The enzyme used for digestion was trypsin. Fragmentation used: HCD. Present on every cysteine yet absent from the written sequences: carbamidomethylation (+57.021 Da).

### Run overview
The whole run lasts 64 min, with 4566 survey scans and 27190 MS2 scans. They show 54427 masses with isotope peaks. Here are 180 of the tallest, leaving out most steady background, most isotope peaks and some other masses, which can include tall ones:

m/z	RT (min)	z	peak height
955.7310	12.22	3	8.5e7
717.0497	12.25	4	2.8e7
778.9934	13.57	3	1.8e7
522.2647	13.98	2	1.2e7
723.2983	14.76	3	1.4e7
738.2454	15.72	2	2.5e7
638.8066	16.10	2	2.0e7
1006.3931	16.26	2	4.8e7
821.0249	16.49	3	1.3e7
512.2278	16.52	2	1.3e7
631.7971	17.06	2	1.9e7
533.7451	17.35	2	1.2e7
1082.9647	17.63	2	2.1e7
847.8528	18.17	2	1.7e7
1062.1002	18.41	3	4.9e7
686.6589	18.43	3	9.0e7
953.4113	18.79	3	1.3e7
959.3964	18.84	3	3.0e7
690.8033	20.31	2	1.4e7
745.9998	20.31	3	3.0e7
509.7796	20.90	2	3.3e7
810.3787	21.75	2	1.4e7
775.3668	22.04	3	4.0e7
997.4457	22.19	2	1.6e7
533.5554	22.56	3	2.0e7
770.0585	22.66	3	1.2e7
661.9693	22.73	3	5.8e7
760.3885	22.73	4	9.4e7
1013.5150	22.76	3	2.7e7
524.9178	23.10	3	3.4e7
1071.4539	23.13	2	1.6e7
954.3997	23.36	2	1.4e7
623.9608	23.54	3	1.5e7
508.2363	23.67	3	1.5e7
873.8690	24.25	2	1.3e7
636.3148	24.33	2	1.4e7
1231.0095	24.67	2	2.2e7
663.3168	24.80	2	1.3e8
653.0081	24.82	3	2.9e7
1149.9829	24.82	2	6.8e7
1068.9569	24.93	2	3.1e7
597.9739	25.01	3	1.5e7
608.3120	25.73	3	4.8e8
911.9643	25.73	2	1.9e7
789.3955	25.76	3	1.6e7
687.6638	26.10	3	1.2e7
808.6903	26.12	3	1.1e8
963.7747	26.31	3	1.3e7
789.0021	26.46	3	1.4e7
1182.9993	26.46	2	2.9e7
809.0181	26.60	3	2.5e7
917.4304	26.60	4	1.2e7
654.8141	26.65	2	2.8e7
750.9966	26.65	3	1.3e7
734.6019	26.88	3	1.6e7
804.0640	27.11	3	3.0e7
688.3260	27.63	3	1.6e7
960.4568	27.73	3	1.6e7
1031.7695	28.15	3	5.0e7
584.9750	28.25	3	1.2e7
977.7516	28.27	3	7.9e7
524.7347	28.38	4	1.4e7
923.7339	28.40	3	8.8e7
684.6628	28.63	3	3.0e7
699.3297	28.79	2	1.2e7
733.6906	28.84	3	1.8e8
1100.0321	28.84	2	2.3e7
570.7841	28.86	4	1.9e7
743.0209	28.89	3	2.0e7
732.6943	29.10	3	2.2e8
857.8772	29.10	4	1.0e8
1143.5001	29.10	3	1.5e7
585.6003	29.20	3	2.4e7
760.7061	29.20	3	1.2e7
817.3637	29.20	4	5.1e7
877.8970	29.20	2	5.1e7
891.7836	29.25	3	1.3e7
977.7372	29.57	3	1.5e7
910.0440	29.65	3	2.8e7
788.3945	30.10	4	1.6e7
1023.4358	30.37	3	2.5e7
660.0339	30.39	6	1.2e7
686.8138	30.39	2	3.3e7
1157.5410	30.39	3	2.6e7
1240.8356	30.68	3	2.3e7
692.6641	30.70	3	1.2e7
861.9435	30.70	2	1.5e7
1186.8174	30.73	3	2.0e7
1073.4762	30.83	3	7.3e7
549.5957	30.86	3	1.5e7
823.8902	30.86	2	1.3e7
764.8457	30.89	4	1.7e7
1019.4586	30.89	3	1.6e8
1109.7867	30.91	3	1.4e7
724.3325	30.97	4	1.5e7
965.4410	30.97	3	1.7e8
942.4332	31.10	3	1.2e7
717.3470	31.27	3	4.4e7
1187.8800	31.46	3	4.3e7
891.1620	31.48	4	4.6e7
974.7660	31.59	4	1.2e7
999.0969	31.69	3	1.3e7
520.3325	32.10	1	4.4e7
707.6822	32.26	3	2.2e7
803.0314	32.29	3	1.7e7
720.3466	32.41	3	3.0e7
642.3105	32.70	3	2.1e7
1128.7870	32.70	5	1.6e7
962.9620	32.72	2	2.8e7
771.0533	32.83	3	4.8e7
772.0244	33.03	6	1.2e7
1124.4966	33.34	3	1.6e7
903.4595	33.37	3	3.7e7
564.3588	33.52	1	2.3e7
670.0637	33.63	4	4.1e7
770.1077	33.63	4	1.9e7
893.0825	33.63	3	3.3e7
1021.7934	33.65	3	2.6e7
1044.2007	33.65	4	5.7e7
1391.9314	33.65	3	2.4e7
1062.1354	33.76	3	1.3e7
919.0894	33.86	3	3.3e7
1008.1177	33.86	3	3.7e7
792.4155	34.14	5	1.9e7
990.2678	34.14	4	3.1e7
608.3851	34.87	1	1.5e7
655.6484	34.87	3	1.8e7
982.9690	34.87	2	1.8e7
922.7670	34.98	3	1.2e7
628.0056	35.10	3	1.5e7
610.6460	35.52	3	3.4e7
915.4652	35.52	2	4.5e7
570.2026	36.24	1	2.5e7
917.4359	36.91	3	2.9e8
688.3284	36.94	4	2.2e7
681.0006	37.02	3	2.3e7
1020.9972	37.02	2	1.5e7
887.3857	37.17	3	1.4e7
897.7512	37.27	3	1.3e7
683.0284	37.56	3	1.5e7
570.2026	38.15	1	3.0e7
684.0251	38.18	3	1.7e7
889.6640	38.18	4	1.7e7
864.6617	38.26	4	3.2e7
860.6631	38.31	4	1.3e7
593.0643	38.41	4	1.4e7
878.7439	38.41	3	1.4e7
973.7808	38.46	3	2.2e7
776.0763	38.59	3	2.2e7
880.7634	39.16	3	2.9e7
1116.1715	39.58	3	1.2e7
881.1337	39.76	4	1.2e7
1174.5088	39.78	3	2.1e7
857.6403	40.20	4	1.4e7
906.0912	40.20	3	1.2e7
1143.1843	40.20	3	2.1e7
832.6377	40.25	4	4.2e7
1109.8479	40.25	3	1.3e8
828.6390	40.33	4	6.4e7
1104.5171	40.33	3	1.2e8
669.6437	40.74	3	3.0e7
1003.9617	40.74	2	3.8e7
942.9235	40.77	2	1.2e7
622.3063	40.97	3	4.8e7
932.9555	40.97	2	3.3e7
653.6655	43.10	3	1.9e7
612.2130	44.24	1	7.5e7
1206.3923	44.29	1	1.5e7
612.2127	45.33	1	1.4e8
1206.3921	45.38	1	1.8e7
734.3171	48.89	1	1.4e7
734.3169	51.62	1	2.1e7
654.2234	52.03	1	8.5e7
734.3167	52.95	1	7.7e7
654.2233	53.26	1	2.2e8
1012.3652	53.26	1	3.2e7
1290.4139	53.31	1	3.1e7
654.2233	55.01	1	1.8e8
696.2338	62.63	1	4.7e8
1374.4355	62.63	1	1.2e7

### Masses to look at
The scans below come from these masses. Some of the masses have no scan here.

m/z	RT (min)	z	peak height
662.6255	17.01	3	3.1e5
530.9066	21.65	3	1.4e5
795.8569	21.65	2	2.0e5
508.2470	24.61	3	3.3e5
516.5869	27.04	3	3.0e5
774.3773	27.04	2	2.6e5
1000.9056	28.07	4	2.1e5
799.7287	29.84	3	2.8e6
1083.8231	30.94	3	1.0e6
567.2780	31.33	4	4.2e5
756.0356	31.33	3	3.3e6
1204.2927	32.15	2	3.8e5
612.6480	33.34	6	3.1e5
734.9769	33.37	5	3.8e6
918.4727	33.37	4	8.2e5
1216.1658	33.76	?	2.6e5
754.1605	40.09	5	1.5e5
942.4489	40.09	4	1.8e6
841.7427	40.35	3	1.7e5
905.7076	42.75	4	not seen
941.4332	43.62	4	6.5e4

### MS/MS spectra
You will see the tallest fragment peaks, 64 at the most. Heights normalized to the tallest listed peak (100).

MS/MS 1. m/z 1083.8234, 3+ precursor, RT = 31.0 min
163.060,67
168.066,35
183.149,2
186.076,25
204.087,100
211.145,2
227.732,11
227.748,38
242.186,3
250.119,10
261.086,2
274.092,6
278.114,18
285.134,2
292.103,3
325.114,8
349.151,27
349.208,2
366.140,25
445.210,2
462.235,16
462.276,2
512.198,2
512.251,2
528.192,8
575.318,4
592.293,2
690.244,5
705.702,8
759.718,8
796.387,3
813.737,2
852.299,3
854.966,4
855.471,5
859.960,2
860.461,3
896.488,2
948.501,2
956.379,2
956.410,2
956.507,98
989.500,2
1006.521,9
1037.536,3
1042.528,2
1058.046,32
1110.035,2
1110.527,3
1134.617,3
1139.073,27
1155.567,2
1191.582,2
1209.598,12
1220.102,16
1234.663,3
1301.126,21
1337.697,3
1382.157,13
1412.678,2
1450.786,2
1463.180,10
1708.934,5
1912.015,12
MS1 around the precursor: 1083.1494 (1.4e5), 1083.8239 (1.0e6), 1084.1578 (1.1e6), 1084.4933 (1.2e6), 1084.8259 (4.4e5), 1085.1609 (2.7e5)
Match: NYAIIKPIGFNETTK plus an N-glycan near 1541 Da; its composition is open
How sure: highly likely, 90%
Marked peaks: [(349.208, "y3"), (592.293, "y5"), (796.387, "y7"), (1006.521, "y9"), (1134.617, "y10"), (278.114, "b2"), (349.151, "b3"), (462.235, "b4"), (575.318, "b5"), (989.500, "y9-NH3"), (261.086, "b2-NH3"), (445.210, "b4-NH3"), (250.119, "a2"), (168.066, "HexNAc-2H2O oxonium"), (186.076, "HexNAc-H2O oxonium"), (204.087, "HexNAc oxonium"), (366.140, "HexHexNAc oxonium"), (528.192, "Hex2HexNAc oxonium"), (705.702, "Y2 3+"), (759.718, "Y3 3+"), (813.737, "Y4 3+"), (854.966, "Y0 2+"), (956.507, "Y1 2+"), (1058.046, "Y2 2+"), (1139.073, "Y3 2+"), (1220.102, "Y4 2+"), (1301.126, "Y5 2+"), (1708.934, "Y0"), (1912.015, "Y1"), (183.149, "PI-CO internal"), (211.145, "PI internal"), (242.186, "IK internal"), (855.471, "Y0 2+ iso1")]

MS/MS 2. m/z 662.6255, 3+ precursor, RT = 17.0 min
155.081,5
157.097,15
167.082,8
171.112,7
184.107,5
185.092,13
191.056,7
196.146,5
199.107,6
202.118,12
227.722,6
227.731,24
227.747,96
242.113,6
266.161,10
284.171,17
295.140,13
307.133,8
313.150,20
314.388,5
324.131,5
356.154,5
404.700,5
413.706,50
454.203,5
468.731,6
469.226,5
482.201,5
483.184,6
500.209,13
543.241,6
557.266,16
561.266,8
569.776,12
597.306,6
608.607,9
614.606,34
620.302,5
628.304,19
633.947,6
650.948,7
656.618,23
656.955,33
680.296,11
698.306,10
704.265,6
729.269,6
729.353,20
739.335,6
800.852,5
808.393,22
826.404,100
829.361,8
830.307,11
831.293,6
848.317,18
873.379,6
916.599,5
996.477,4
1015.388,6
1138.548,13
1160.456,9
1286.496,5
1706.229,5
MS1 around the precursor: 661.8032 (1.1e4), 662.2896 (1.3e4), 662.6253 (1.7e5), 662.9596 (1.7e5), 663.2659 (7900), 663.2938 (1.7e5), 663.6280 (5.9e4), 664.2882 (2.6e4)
Match: SGPSGNSCTPSQPTASGEHK
How sure: almost certain, 98%
Marked peaks: [(284.171, "y2"), (557.266, "y5"), (628.304, "y6"), (729.353, "y7"), (826.404, "y8"), (413.706, "y8 2+"), (1138.548, "y11"), (569.776, "y11 2+"), (620.302, "y12 2+"), (800.852, "y15 2+"), (829.361, "y16 2+"), (614.606, "y18 3+"), (242.113, "b3"), (500.209, "b6"), (848.317, "b9"), (1160.456, "b12"), (266.161, "y2-H2O"), (808.393, "y8-H2O"), (404.700, "y8-H2O 2+"), (468.731, "y9-H2O 2+"), (469.226, "y9-NH3 2+"), (561.266, "y11-NH3 2+"), (482.201, "b6-H2O"), (483.184, "b6-NH3"), (830.307, "b9-H2O"), (831.293, "b9-NH3"), (656.618, "p-H2O 3+"), (656.955, "p-NH3 3+"), (155.081, "GP internal"), (157.097, "PS-CO internal"), (167.082, "PS-H2O internal"), (171.112, "TP-CO internal"), (185.092, "PS internal"), (199.107, "TP internal"), (295.140, "PSQ-H2O internal"), (313.150, "PSQ internal"), (324.131, "GEH internal"), (356.154, "PSGN internal"), (543.241, "PTASGE internal")]

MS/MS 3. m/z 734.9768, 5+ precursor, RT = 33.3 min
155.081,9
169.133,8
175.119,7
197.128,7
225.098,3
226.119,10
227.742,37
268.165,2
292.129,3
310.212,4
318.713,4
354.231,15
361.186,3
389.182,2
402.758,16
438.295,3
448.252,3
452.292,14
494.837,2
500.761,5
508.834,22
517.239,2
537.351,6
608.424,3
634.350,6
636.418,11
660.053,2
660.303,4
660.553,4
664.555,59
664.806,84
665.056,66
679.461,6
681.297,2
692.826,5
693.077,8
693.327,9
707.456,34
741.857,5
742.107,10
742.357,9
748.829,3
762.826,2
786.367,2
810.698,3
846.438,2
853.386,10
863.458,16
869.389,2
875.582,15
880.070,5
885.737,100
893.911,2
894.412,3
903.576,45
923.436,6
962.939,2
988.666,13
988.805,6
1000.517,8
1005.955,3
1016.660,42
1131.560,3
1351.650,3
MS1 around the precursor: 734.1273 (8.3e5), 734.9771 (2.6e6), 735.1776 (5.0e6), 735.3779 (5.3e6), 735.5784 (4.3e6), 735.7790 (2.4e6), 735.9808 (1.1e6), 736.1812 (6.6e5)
Match: RPGIIVAPVLPGAYQQSHSQGYGYMHQTSVSSVR
How sure: almost certain, 99%
Marked peaks: [(175.119, "y1"), (448.252, "y4"), (634.350, "y6"), (863.458, "y8"), (1000.517, "y9"), (500.761, "y9 2+"), (1131.560, "y10"), (1351.650, "y12"), (786.367, "y14 2+"), (893.911, "y16 2+"), (1005.955, "y18 2+"), (810.698, "y21 3+"), (853.386, "y23 3+"), (885.737, "y24 3+"), (923.436, "y25 3+"), (988.805, "y27 3+"), (537.351, "b5"), (636.418, "b6"), (318.713, "b6 2+"), (707.456, "b7"), (354.231, "b7 2+"), (402.758, "b8 2+"), (903.576, "b9"), (452.292, "b9 2+"), (1016.660, "b10"), (508.834, "b10 2+"), (846.438, "y8-NH3"), (608.424, "a6"), (679.461, "a7"), (875.582, "a9"), (988.666, "a10"), (155.081, "PG internal"), (169.133, "PV-CO internal"), (197.128, "PV internal"), (225.098, "SH internal"), (226.119, "PGA internal"), (268.165, "PGI internal"), (292.129, "YQ internal"), (310.212, "PVL internal"), (389.182, "PGAY internal"), (517.239, "PGAYQ internal"), (894.412, "y16 2+ iso1")]

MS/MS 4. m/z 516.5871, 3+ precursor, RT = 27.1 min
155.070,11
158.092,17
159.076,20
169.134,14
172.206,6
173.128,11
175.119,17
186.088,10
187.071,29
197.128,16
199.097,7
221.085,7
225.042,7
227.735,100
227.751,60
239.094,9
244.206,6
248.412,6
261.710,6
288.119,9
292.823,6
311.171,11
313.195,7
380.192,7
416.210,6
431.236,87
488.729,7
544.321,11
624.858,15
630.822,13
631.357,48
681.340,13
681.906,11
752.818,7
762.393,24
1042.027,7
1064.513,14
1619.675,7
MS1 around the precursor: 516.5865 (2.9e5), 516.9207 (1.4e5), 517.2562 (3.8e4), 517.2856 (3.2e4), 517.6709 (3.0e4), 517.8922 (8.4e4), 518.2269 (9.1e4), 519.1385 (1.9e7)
Match: GETPVNSTMSIGQAR
How sure: almost certain, 99%
Marked peaks: [(175.119, "y1"), (431.236, "y4"), (544.321, "y5"), (631.357, "y6"), (762.393, "y7"), (1064.513, "y10"), (630.822, "y12 2+"), (681.340, "y13 2+"), (187.071, "b2"), (288.119, "b3"), (158.092, "y1-NH3"), (159.076, "a2"), (169.134, "PV-CO internal"), (186.088, "GQ internal"), (197.128, "PV internal"), (311.171, "PVN internal")]

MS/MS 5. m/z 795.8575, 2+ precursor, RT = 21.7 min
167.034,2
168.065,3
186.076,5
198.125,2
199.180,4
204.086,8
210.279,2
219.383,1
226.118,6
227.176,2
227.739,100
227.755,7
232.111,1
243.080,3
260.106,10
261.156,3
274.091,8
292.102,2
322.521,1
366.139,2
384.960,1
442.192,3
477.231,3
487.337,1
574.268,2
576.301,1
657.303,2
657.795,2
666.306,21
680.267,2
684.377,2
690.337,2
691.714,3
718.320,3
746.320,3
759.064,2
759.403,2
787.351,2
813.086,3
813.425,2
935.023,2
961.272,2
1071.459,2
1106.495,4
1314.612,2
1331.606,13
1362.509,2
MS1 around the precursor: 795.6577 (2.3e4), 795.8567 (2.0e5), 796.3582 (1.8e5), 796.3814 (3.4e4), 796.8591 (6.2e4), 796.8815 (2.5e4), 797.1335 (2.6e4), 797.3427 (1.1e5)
Match: VCPQTDAENVTDNK
How sure: almost certain, 99%
Marked peaks: [(261.156, "y2"), (477.231, "y4"), (576.301, "y5"), (690.337, "y6"), (1106.495, "y10"), (1331.606, "y12"), (666.306, "y12 2+"), (746.320, "y13 2+"), (260.106, "b2"), (657.303, "y12-H2O 2+"), (657.795, "y12-NH3 2+"), (232.111, "a2"), (442.192, "PQTD internal")]

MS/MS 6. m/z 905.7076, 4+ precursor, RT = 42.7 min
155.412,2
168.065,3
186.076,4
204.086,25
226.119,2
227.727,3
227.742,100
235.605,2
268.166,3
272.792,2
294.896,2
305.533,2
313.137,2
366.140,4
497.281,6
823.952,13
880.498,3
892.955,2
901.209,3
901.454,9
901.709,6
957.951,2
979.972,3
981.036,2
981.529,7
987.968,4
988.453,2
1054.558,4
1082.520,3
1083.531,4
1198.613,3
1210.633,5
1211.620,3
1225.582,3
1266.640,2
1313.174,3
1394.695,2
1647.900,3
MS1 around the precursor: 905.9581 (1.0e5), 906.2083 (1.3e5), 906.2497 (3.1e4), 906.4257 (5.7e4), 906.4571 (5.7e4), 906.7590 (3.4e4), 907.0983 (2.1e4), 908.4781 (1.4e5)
Match: GLSDQATASHSVAGTEFSNIPGLLAIQHELQQGSR
How sure: about even, 60%
Not ruled out: something else (about even, 40%)
Marked peaks: [(1082.520, "y9"), (1266.640, "y11"), (823.952, "y15 2+"), (880.498, "y16 2+"), (981.036, "y18 2+"), (1054.558, "y19 2+"), (1225.582, "b13"), (901.209, "p-H2O 4+"), (901.454, "p-NH3 4+"), (901.709, "p-NH3 4+ iso1"), (1083.531, "y9 iso1")]

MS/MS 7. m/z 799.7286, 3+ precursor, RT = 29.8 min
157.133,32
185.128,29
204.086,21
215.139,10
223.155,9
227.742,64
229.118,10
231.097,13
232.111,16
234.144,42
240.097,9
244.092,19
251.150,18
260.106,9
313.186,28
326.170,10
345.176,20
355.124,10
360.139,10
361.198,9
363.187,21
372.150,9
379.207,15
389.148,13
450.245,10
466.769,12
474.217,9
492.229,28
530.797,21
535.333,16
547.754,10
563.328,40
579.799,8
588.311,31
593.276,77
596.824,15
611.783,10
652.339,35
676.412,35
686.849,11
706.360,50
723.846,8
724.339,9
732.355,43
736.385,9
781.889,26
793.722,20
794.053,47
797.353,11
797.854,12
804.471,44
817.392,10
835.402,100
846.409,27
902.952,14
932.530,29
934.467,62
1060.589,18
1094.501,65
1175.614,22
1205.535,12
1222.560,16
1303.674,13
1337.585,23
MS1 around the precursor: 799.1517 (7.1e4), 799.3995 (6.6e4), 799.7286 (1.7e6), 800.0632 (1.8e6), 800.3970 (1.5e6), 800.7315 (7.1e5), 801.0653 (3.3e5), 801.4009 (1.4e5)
Match: LAQIHIQQQDQCVEITEESK
How sure: almost certain, 99%
Marked peaks: [(234.144, "y2"), (363.187, "y3"), (492.229, "y4"), (593.276, "y5"), (706.360, "y6"), (835.402, "y7"), (934.467, "y8"), (1094.501, "y9"), (547.754, "y9 2+"), (1222.560, "y10"), (611.783, "y10 2+"), (1337.585, "y11"), (797.353, "y13 2+"), (185.128, "b2"), (313.186, "b3"), (563.328, "b5"), (676.412, "b6"), (804.471, "b7"), (932.530, "b8"), (466.769, "b8 2+"), (1060.589, "b9"), (530.797, "b9 2+"), (1175.614, "b10"), (588.311, "b10 2+"), (1303.674, "b11"), (652.339, "b11 2+"), (732.355, "b12 2+"), (781.889, "b13 2+"), (846.409, "b14 2+"), (902.952, "b15 2+"), (345.176, "y3-H2O"), (474.217, "y4-H2O"), (817.392, "y7-H2O"), (1205.535, "y10-NH3"), (579.799, "b10-NH3 2+"), (723.846, "b12-NH3 2+"), (157.133, "a2"), (535.333, "a5"), (793.722, "p-H2O 3+"), (794.053, "p-NH3 3+"), (215.139, "IT internal"), (223.155, "IH-CO internal"), (229.118, "VE internal"), (231.097, "TE internal"), (232.111, "CV-CO internal"), (244.092, "QD internal"), (251.150, "IH internal"), (260.106, "CV internal"), (360.139, "TEE internal"), (372.150, "QQD internal"), (379.207, "QIH internal"), (389.148, "CVE internal"), (450.245, "AQIH internal"), (797.854, "y13 2+ iso1")]

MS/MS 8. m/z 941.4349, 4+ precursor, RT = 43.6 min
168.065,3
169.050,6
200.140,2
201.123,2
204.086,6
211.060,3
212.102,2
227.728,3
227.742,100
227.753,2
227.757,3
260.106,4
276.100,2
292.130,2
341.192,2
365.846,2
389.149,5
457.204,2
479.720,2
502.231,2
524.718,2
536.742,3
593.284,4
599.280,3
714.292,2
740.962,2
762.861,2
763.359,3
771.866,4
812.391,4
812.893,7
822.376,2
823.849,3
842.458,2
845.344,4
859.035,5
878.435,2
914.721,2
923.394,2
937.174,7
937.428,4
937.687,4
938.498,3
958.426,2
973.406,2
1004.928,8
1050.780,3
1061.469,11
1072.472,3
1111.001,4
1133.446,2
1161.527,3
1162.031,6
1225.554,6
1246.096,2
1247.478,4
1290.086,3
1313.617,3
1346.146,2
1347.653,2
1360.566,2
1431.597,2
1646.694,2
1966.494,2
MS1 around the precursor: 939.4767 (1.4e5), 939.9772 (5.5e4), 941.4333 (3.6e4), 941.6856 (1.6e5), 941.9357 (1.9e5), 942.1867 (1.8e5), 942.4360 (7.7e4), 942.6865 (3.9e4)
Match: MQELNNDINLQQTVIYQASQALNCCVDEEHGK
How sure: almost certain, 99%
Marked peaks: [(341.192, "y3"), (599.280, "y5"), (973.406, "y8"), (1133.446, "y9"), (1247.478, "y10"), (1360.566, "y11"), (1431.597, "y12"), (1646.694, "y14"), (823.849, "y14 2+"), (923.394, "y16 2+"), (1004.928, "y17 2+"), (1061.469, "y18 2+"), (1111.001, "y19 2+"), (1161.527, "y20 2+"), (1225.554, "y21 2+"), (260.106, "b2"), (389.149, "b3"), (502.231, "b4"), (845.344, "b7"), (958.426, "b8"), (1072.472, "b9"), (1313.617, "b11"), (937.174, "p-NH3 4+"), (457.204, "LNND internal"), (937.428, "p-NH3 4+ iso1"), (937.687, "p-NH3 4+ iso2"), (1162.031, "y20 2+ iso1")]

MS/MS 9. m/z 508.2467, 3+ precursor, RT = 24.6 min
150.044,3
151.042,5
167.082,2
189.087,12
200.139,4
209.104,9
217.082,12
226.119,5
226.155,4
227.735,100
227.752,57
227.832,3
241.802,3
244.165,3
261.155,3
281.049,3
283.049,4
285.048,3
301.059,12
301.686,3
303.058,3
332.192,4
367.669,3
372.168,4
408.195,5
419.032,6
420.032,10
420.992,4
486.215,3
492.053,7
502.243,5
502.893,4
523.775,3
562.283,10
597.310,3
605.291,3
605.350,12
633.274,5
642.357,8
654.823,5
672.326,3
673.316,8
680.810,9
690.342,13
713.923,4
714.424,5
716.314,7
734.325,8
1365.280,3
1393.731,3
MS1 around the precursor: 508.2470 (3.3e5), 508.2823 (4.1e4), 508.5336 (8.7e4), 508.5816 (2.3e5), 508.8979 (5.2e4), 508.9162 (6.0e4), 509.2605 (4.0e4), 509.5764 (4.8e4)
Match: AHYGGFTVQTEANK
How sure: almost certain, 99%
Marked peaks: [(261.155, "y2"), (332.192, "y3"), (562.283, "y5"), (690.342, "y6"), (209.104, "b2"), (372.168, "b3"), (486.215, "b5"), (633.274, "b6"), (734.325, "b7"), (367.669, "b7 2+"), (672.326, "y6-H2O"), (673.316, "y6-NH3"), (716.314, "b7-H2O"), (408.195, "b8-H2O 2+"), (502.243, "p-H2O 3+")]

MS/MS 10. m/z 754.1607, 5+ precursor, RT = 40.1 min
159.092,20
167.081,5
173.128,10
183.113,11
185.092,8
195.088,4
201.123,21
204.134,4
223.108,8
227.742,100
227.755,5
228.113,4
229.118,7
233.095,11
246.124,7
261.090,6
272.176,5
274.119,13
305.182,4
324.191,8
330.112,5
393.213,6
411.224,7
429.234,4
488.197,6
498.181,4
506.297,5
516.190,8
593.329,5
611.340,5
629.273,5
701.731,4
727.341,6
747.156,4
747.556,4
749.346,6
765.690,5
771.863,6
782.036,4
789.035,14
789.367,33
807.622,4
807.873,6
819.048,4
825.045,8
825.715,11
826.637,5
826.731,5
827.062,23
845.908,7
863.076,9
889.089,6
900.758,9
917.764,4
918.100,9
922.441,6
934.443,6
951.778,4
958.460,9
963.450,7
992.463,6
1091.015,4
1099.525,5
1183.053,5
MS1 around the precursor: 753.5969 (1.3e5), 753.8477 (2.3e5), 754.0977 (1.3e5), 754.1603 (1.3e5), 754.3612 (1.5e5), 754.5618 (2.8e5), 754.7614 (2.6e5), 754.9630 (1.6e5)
Match: EVLSISYSSTNLEWLHGCPPPYHTFEEPSYVK
How sure: highly likely, 90%
Marked peaks: [(593.329, "y5"), (1099.525, "y9"), (845.908, "y14 2+"), (782.036, "y19 3+"), (825.045, "y20 3+"), (900.758, "y22 3+"), (934.443, "y23 3+"), (963.450, "y24 3+"), (992.463, "y25 3+"), (229.118, "b2"), (429.234, "b4"), (324.191, "b3-H2O"), (411.224, "b4-H2O"), (611.340, "b6-H2O"), (201.123, "a2"), (159.092, "imm(W)")]

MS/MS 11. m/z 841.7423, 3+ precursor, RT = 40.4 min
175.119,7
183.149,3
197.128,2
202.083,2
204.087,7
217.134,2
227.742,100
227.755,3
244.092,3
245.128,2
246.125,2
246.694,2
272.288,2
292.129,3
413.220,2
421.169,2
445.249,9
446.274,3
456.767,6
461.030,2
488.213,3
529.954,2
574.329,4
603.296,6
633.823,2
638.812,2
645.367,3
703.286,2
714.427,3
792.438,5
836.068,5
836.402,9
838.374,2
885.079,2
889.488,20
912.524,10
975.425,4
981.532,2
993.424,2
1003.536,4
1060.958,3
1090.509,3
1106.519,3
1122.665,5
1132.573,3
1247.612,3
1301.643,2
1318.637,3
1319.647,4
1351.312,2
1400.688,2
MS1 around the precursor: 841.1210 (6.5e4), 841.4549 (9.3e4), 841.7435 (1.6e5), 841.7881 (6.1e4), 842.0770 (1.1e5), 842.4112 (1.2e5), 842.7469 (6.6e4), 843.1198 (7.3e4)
Match: VSNSGGSMSVSLVADENPFAQSALR
How sure: almost certain, 99%
Marked peaks: [(175.119, "y1"), (446.274, "y4"), (574.329, "y5"), (645.367, "y6"), (792.438, "y7"), (889.488, "y8"), (445.249, "y8 2+"), (1003.536, "y9"), (1132.573, "y10"), (1247.612, "y11"), (1318.637, "y12"), (993.424, "b11"), (1106.519, "b12"), (1400.688, "y13-NH3"), (975.425, "b11-H2O"), (836.068, "p-NH3 3+"), (202.083, "SGG internal"), (488.213, "ENPF internal"), (836.402, "p-NH3 3+ iso1"), (1319.647, "y12 iso1")]

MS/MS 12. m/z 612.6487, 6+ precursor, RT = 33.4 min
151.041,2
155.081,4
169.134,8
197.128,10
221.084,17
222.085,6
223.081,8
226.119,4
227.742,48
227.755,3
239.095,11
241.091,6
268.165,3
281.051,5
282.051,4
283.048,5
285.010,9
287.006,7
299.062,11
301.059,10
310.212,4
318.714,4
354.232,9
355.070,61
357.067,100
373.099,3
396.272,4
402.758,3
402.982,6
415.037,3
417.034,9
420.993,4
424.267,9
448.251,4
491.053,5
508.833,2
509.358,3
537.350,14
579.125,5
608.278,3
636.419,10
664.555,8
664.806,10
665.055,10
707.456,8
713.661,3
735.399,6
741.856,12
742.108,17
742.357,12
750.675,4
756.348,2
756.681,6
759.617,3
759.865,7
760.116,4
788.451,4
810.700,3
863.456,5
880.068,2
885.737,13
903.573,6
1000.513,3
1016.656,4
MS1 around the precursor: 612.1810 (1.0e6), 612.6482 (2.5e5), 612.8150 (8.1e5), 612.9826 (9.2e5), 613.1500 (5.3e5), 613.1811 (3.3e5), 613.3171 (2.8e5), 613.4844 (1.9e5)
Same neutral mass as scan 3, at another charge and at about the same time. The peaks in common include scan 3's b9, b10, b10 2+, y4, y8, y9, y21 3+ and y24 3+.
Match: RPGIIVAPVLPGAYQQSHSQGYGYMHQTSVSSVR
How sure: highly likely, 90%
Marked peaks: [(448.251, "y4"), (735.399, "y7"), (863.456, "y8"), (1000.513, "y9"), (713.661, "y19 3+"), (756.348, "y20 3+"), (810.700, "y21 3+"), (885.737, "y24 3+"), (424.267, "b4"), (537.350, "b5"), (636.419, "b6"), (318.714, "b6 2+"), (707.456, "b7"), (354.232, "b7 2+"), (402.758, "b8 2+"), (903.573, "b9"), (1016.656, "b10"), (508.833, "b10 2+"), (396.272, "a4"), (509.358, "a5"), (756.681, "y20 3+ iso1")]

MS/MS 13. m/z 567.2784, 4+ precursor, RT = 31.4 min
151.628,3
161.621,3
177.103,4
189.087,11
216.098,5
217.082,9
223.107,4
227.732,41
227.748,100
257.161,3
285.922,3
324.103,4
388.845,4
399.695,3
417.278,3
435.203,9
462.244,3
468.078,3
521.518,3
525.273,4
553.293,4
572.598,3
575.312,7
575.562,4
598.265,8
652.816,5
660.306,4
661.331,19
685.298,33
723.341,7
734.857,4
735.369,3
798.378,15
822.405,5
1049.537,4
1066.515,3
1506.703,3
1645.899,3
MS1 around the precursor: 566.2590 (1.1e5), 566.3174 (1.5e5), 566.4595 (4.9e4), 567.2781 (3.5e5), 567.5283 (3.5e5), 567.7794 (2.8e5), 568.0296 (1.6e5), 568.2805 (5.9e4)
Match: SEQLQHVVQSQGFISYCQK
How sure: almost certain, 99%
Marked peaks: [(435.203, "y3"), (598.265, "y4"), (685.298, "y5"), (798.378, "y6"), (399.695, "y6 2+"), (217.082, "b2"), (723.341, "b6"), (822.405, "b7"), (1049.537, "b9"), (525.273, "b9 2+"), (661.331, "b12 2+"), (734.857, "b13 2+"), (257.161, "y2-H2O"), (652.816, "b12-NH3 2+"), (189.087, "a2")]

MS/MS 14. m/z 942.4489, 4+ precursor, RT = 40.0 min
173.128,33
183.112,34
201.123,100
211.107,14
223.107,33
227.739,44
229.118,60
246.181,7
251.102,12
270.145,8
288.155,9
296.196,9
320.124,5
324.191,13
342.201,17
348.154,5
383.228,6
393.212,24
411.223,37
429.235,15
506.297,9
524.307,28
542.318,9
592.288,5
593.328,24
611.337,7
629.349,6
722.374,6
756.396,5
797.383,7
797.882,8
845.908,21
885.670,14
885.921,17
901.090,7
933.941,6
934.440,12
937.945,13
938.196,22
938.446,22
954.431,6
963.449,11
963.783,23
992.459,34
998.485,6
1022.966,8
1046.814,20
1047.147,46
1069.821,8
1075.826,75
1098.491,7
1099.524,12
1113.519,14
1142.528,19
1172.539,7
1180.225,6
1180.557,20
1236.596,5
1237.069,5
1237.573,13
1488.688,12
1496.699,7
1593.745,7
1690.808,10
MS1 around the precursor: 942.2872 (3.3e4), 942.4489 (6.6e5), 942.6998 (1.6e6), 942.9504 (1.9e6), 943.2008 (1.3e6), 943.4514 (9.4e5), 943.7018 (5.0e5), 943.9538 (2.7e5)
The same neutral mass as scan 10, in a different charge state and at about the same time. Recurring here: scan 10's b2, b4, y5, y9, y14 2+, y23 3+, y24 3+ and y25 3+.
Match: EVLSISYSSTNLEWLHGCPPPYHTFEEPSYVK
How sure: almost certain, 99%
Marked peaks: [(246.181, "y2"), (593.328, "y5"), (722.374, "y6"), (998.485, "y8"), (1099.524, "y9"), (1236.596, "y10"), (1496.699, "y12"), (1593.745, "y13"), (797.383, "y13 2+"), (1690.808, "y14"), (845.908, "y14 2+"), (954.431, "y16 2+"), (1022.966, "y17 2+"), (1172.539, "y19 2+"), (1237.069, "y20 2+"), (934.440, "y23 3+"), (963.449, "y24 3+"), (992.459, "y25 3+"), (1046.814, "y26 3+"), (1075.826, "y27 3+"), (1113.519, "y28 3+"), (1142.528, "y29 3+"), (1180.225, "y30 3+"), (229.118, "b2"), (342.201, "b3"), (429.235, "b4"), (542.318, "b5"), (629.349, "b6"), (211.107, "b2-H2O"), (324.191, "b3-H2O"), (411.223, "b4-H2O"), (524.307, "b5-H2O"), (611.337, "b6-H2O"), (201.123, "a2"), (937.945, "p-H2O 4+"), (938.196, "p-NH3 4+"), (223.107, "SY-CO internal"), (251.102, "SY internal"), (270.145, "SIS-H2O internal"), (288.155, "SIS internal"), (348.154, "PSY internal"), (592.288, "PPPYH internal"), (797.882, "y13 2+ iso1"), (938.446, "p-NH3 4+ iso1"), (963.783, "y24 3+ iso1"), (1047.147, "y26 3+ iso1"), (1180.557, "y30 3+ iso1"), (1237.573, "y20 2+ iso1")]

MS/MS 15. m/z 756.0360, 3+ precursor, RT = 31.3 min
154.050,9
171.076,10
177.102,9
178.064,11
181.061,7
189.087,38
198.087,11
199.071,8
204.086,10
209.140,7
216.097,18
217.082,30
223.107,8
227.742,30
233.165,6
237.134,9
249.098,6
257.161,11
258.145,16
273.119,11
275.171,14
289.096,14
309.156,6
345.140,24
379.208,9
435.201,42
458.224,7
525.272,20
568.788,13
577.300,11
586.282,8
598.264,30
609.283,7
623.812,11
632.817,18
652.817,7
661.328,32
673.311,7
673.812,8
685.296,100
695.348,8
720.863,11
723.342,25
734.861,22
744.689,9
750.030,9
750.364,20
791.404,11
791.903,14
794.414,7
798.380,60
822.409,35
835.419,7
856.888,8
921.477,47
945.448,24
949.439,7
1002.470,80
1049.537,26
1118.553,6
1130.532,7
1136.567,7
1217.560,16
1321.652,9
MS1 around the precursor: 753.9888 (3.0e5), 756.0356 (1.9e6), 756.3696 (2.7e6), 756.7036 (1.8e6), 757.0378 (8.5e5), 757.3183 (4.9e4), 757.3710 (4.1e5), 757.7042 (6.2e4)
Same neutral mass as scan 13, at another charge and at about the same time. Recurring here: scan 13's b9, b9 2+, b12 2+, b13 2+, y3, y4, y5 and y6.
Match: SEQLQHVVQSQGFISYCQK
How sure: almost certain, 99%
Marked peaks: [(275.171, "y2"), (435.201, "y3"), (598.264, "y4"), (685.296, "y5"), (798.380, "y6"), (945.448, "y7"), (1002.470, "y8"), (1130.532, "y9"), (1217.560, "y10"), (609.283, "y10 2+"), (673.311, "y11 2+"), (217.082, "b2"), (345.140, "b3"), (458.224, "b4"), (586.282, "b5"), (723.342, "b6"), (822.409, "b7"), (921.477, "b8"), (1049.537, "b9"), (525.272, "b9 2+"), (1136.567, "b10"), (568.788, "b10 2+"), (632.817, "b11 2+"), (1321.652, "b12"), (661.328, "b12 2+"), (734.861, "b13 2+"), (791.404, "b14 2+"), (257.161, "y2-H2O"), (258.145, "y2-NH3"), (199.071, "b2-H2O"), (1118.553, "b10-H2O"), (623.812, "b11-H2O 2+"), (652.817, "b12-NH3 2+"), (189.087, "a2"), (695.348, "a6"), (794.414, "a7"), (750.030, "p-H2O 3+"), (750.364, "p-NH3 3+"), (198.087, "QS-H2O internal"), (209.140, "HV-CO internal"), (216.097, "QS internal"), (237.134, "HV internal"), (273.119, "SQG internal"), (289.096, "CQ internal"), (379.208, "LQH internal"), (673.812, "y11 2+ iso1"), (791.903, "b14 2+ iso1")]

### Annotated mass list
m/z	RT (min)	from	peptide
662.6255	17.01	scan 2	SGPSGNSCTPSQPTASGEHK
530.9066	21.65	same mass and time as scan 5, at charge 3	VCPQTDAENVTDNK
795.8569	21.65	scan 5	VCPQTDAENVTDNK
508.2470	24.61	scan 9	AHYGGFTVQTEANK
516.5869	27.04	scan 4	GETPVNSTMSIGQAR
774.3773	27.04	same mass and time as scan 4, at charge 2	GETPVNSTMSIGQAR
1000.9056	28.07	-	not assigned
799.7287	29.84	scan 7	LAQIHIQQQDQCVEITEESK
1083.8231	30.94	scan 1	NYAIIKPIGFNETTK carrying about 1541 Da of N-glycan of unsettled composition
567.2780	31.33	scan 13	SEQLQHVVQSQGFISYCQK
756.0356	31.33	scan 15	SEQLQHVVQSQGFISYCQK
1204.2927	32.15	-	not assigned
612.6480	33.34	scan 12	RPGIIVAPVLPGAYQQSHSQGYGYMHQTSVSSVR
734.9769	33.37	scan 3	RPGIIVAPVLPGAYQQSHSQGYGYMHQTSVSSVR
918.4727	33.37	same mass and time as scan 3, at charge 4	RPGIIVAPVLPGAYQQSHSQGYGYMHQTSVSSVR
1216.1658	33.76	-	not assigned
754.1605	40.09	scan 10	EVLSISYSSTNLEWLHGCPPPYHTFEEPSYVK
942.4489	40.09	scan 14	EVLSISYSSTNLEWLHGCPPPYHTFEEPSYVK
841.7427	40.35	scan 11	VSNSGGSMSVSLVADENPFAQSALR
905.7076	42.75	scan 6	GLSDQATASHSVAGTEFSNIPGLLAIQHELQQGSR (uncertain)
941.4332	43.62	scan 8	MQELNNDINLQQTVIYQASQALNCCVDEEHGK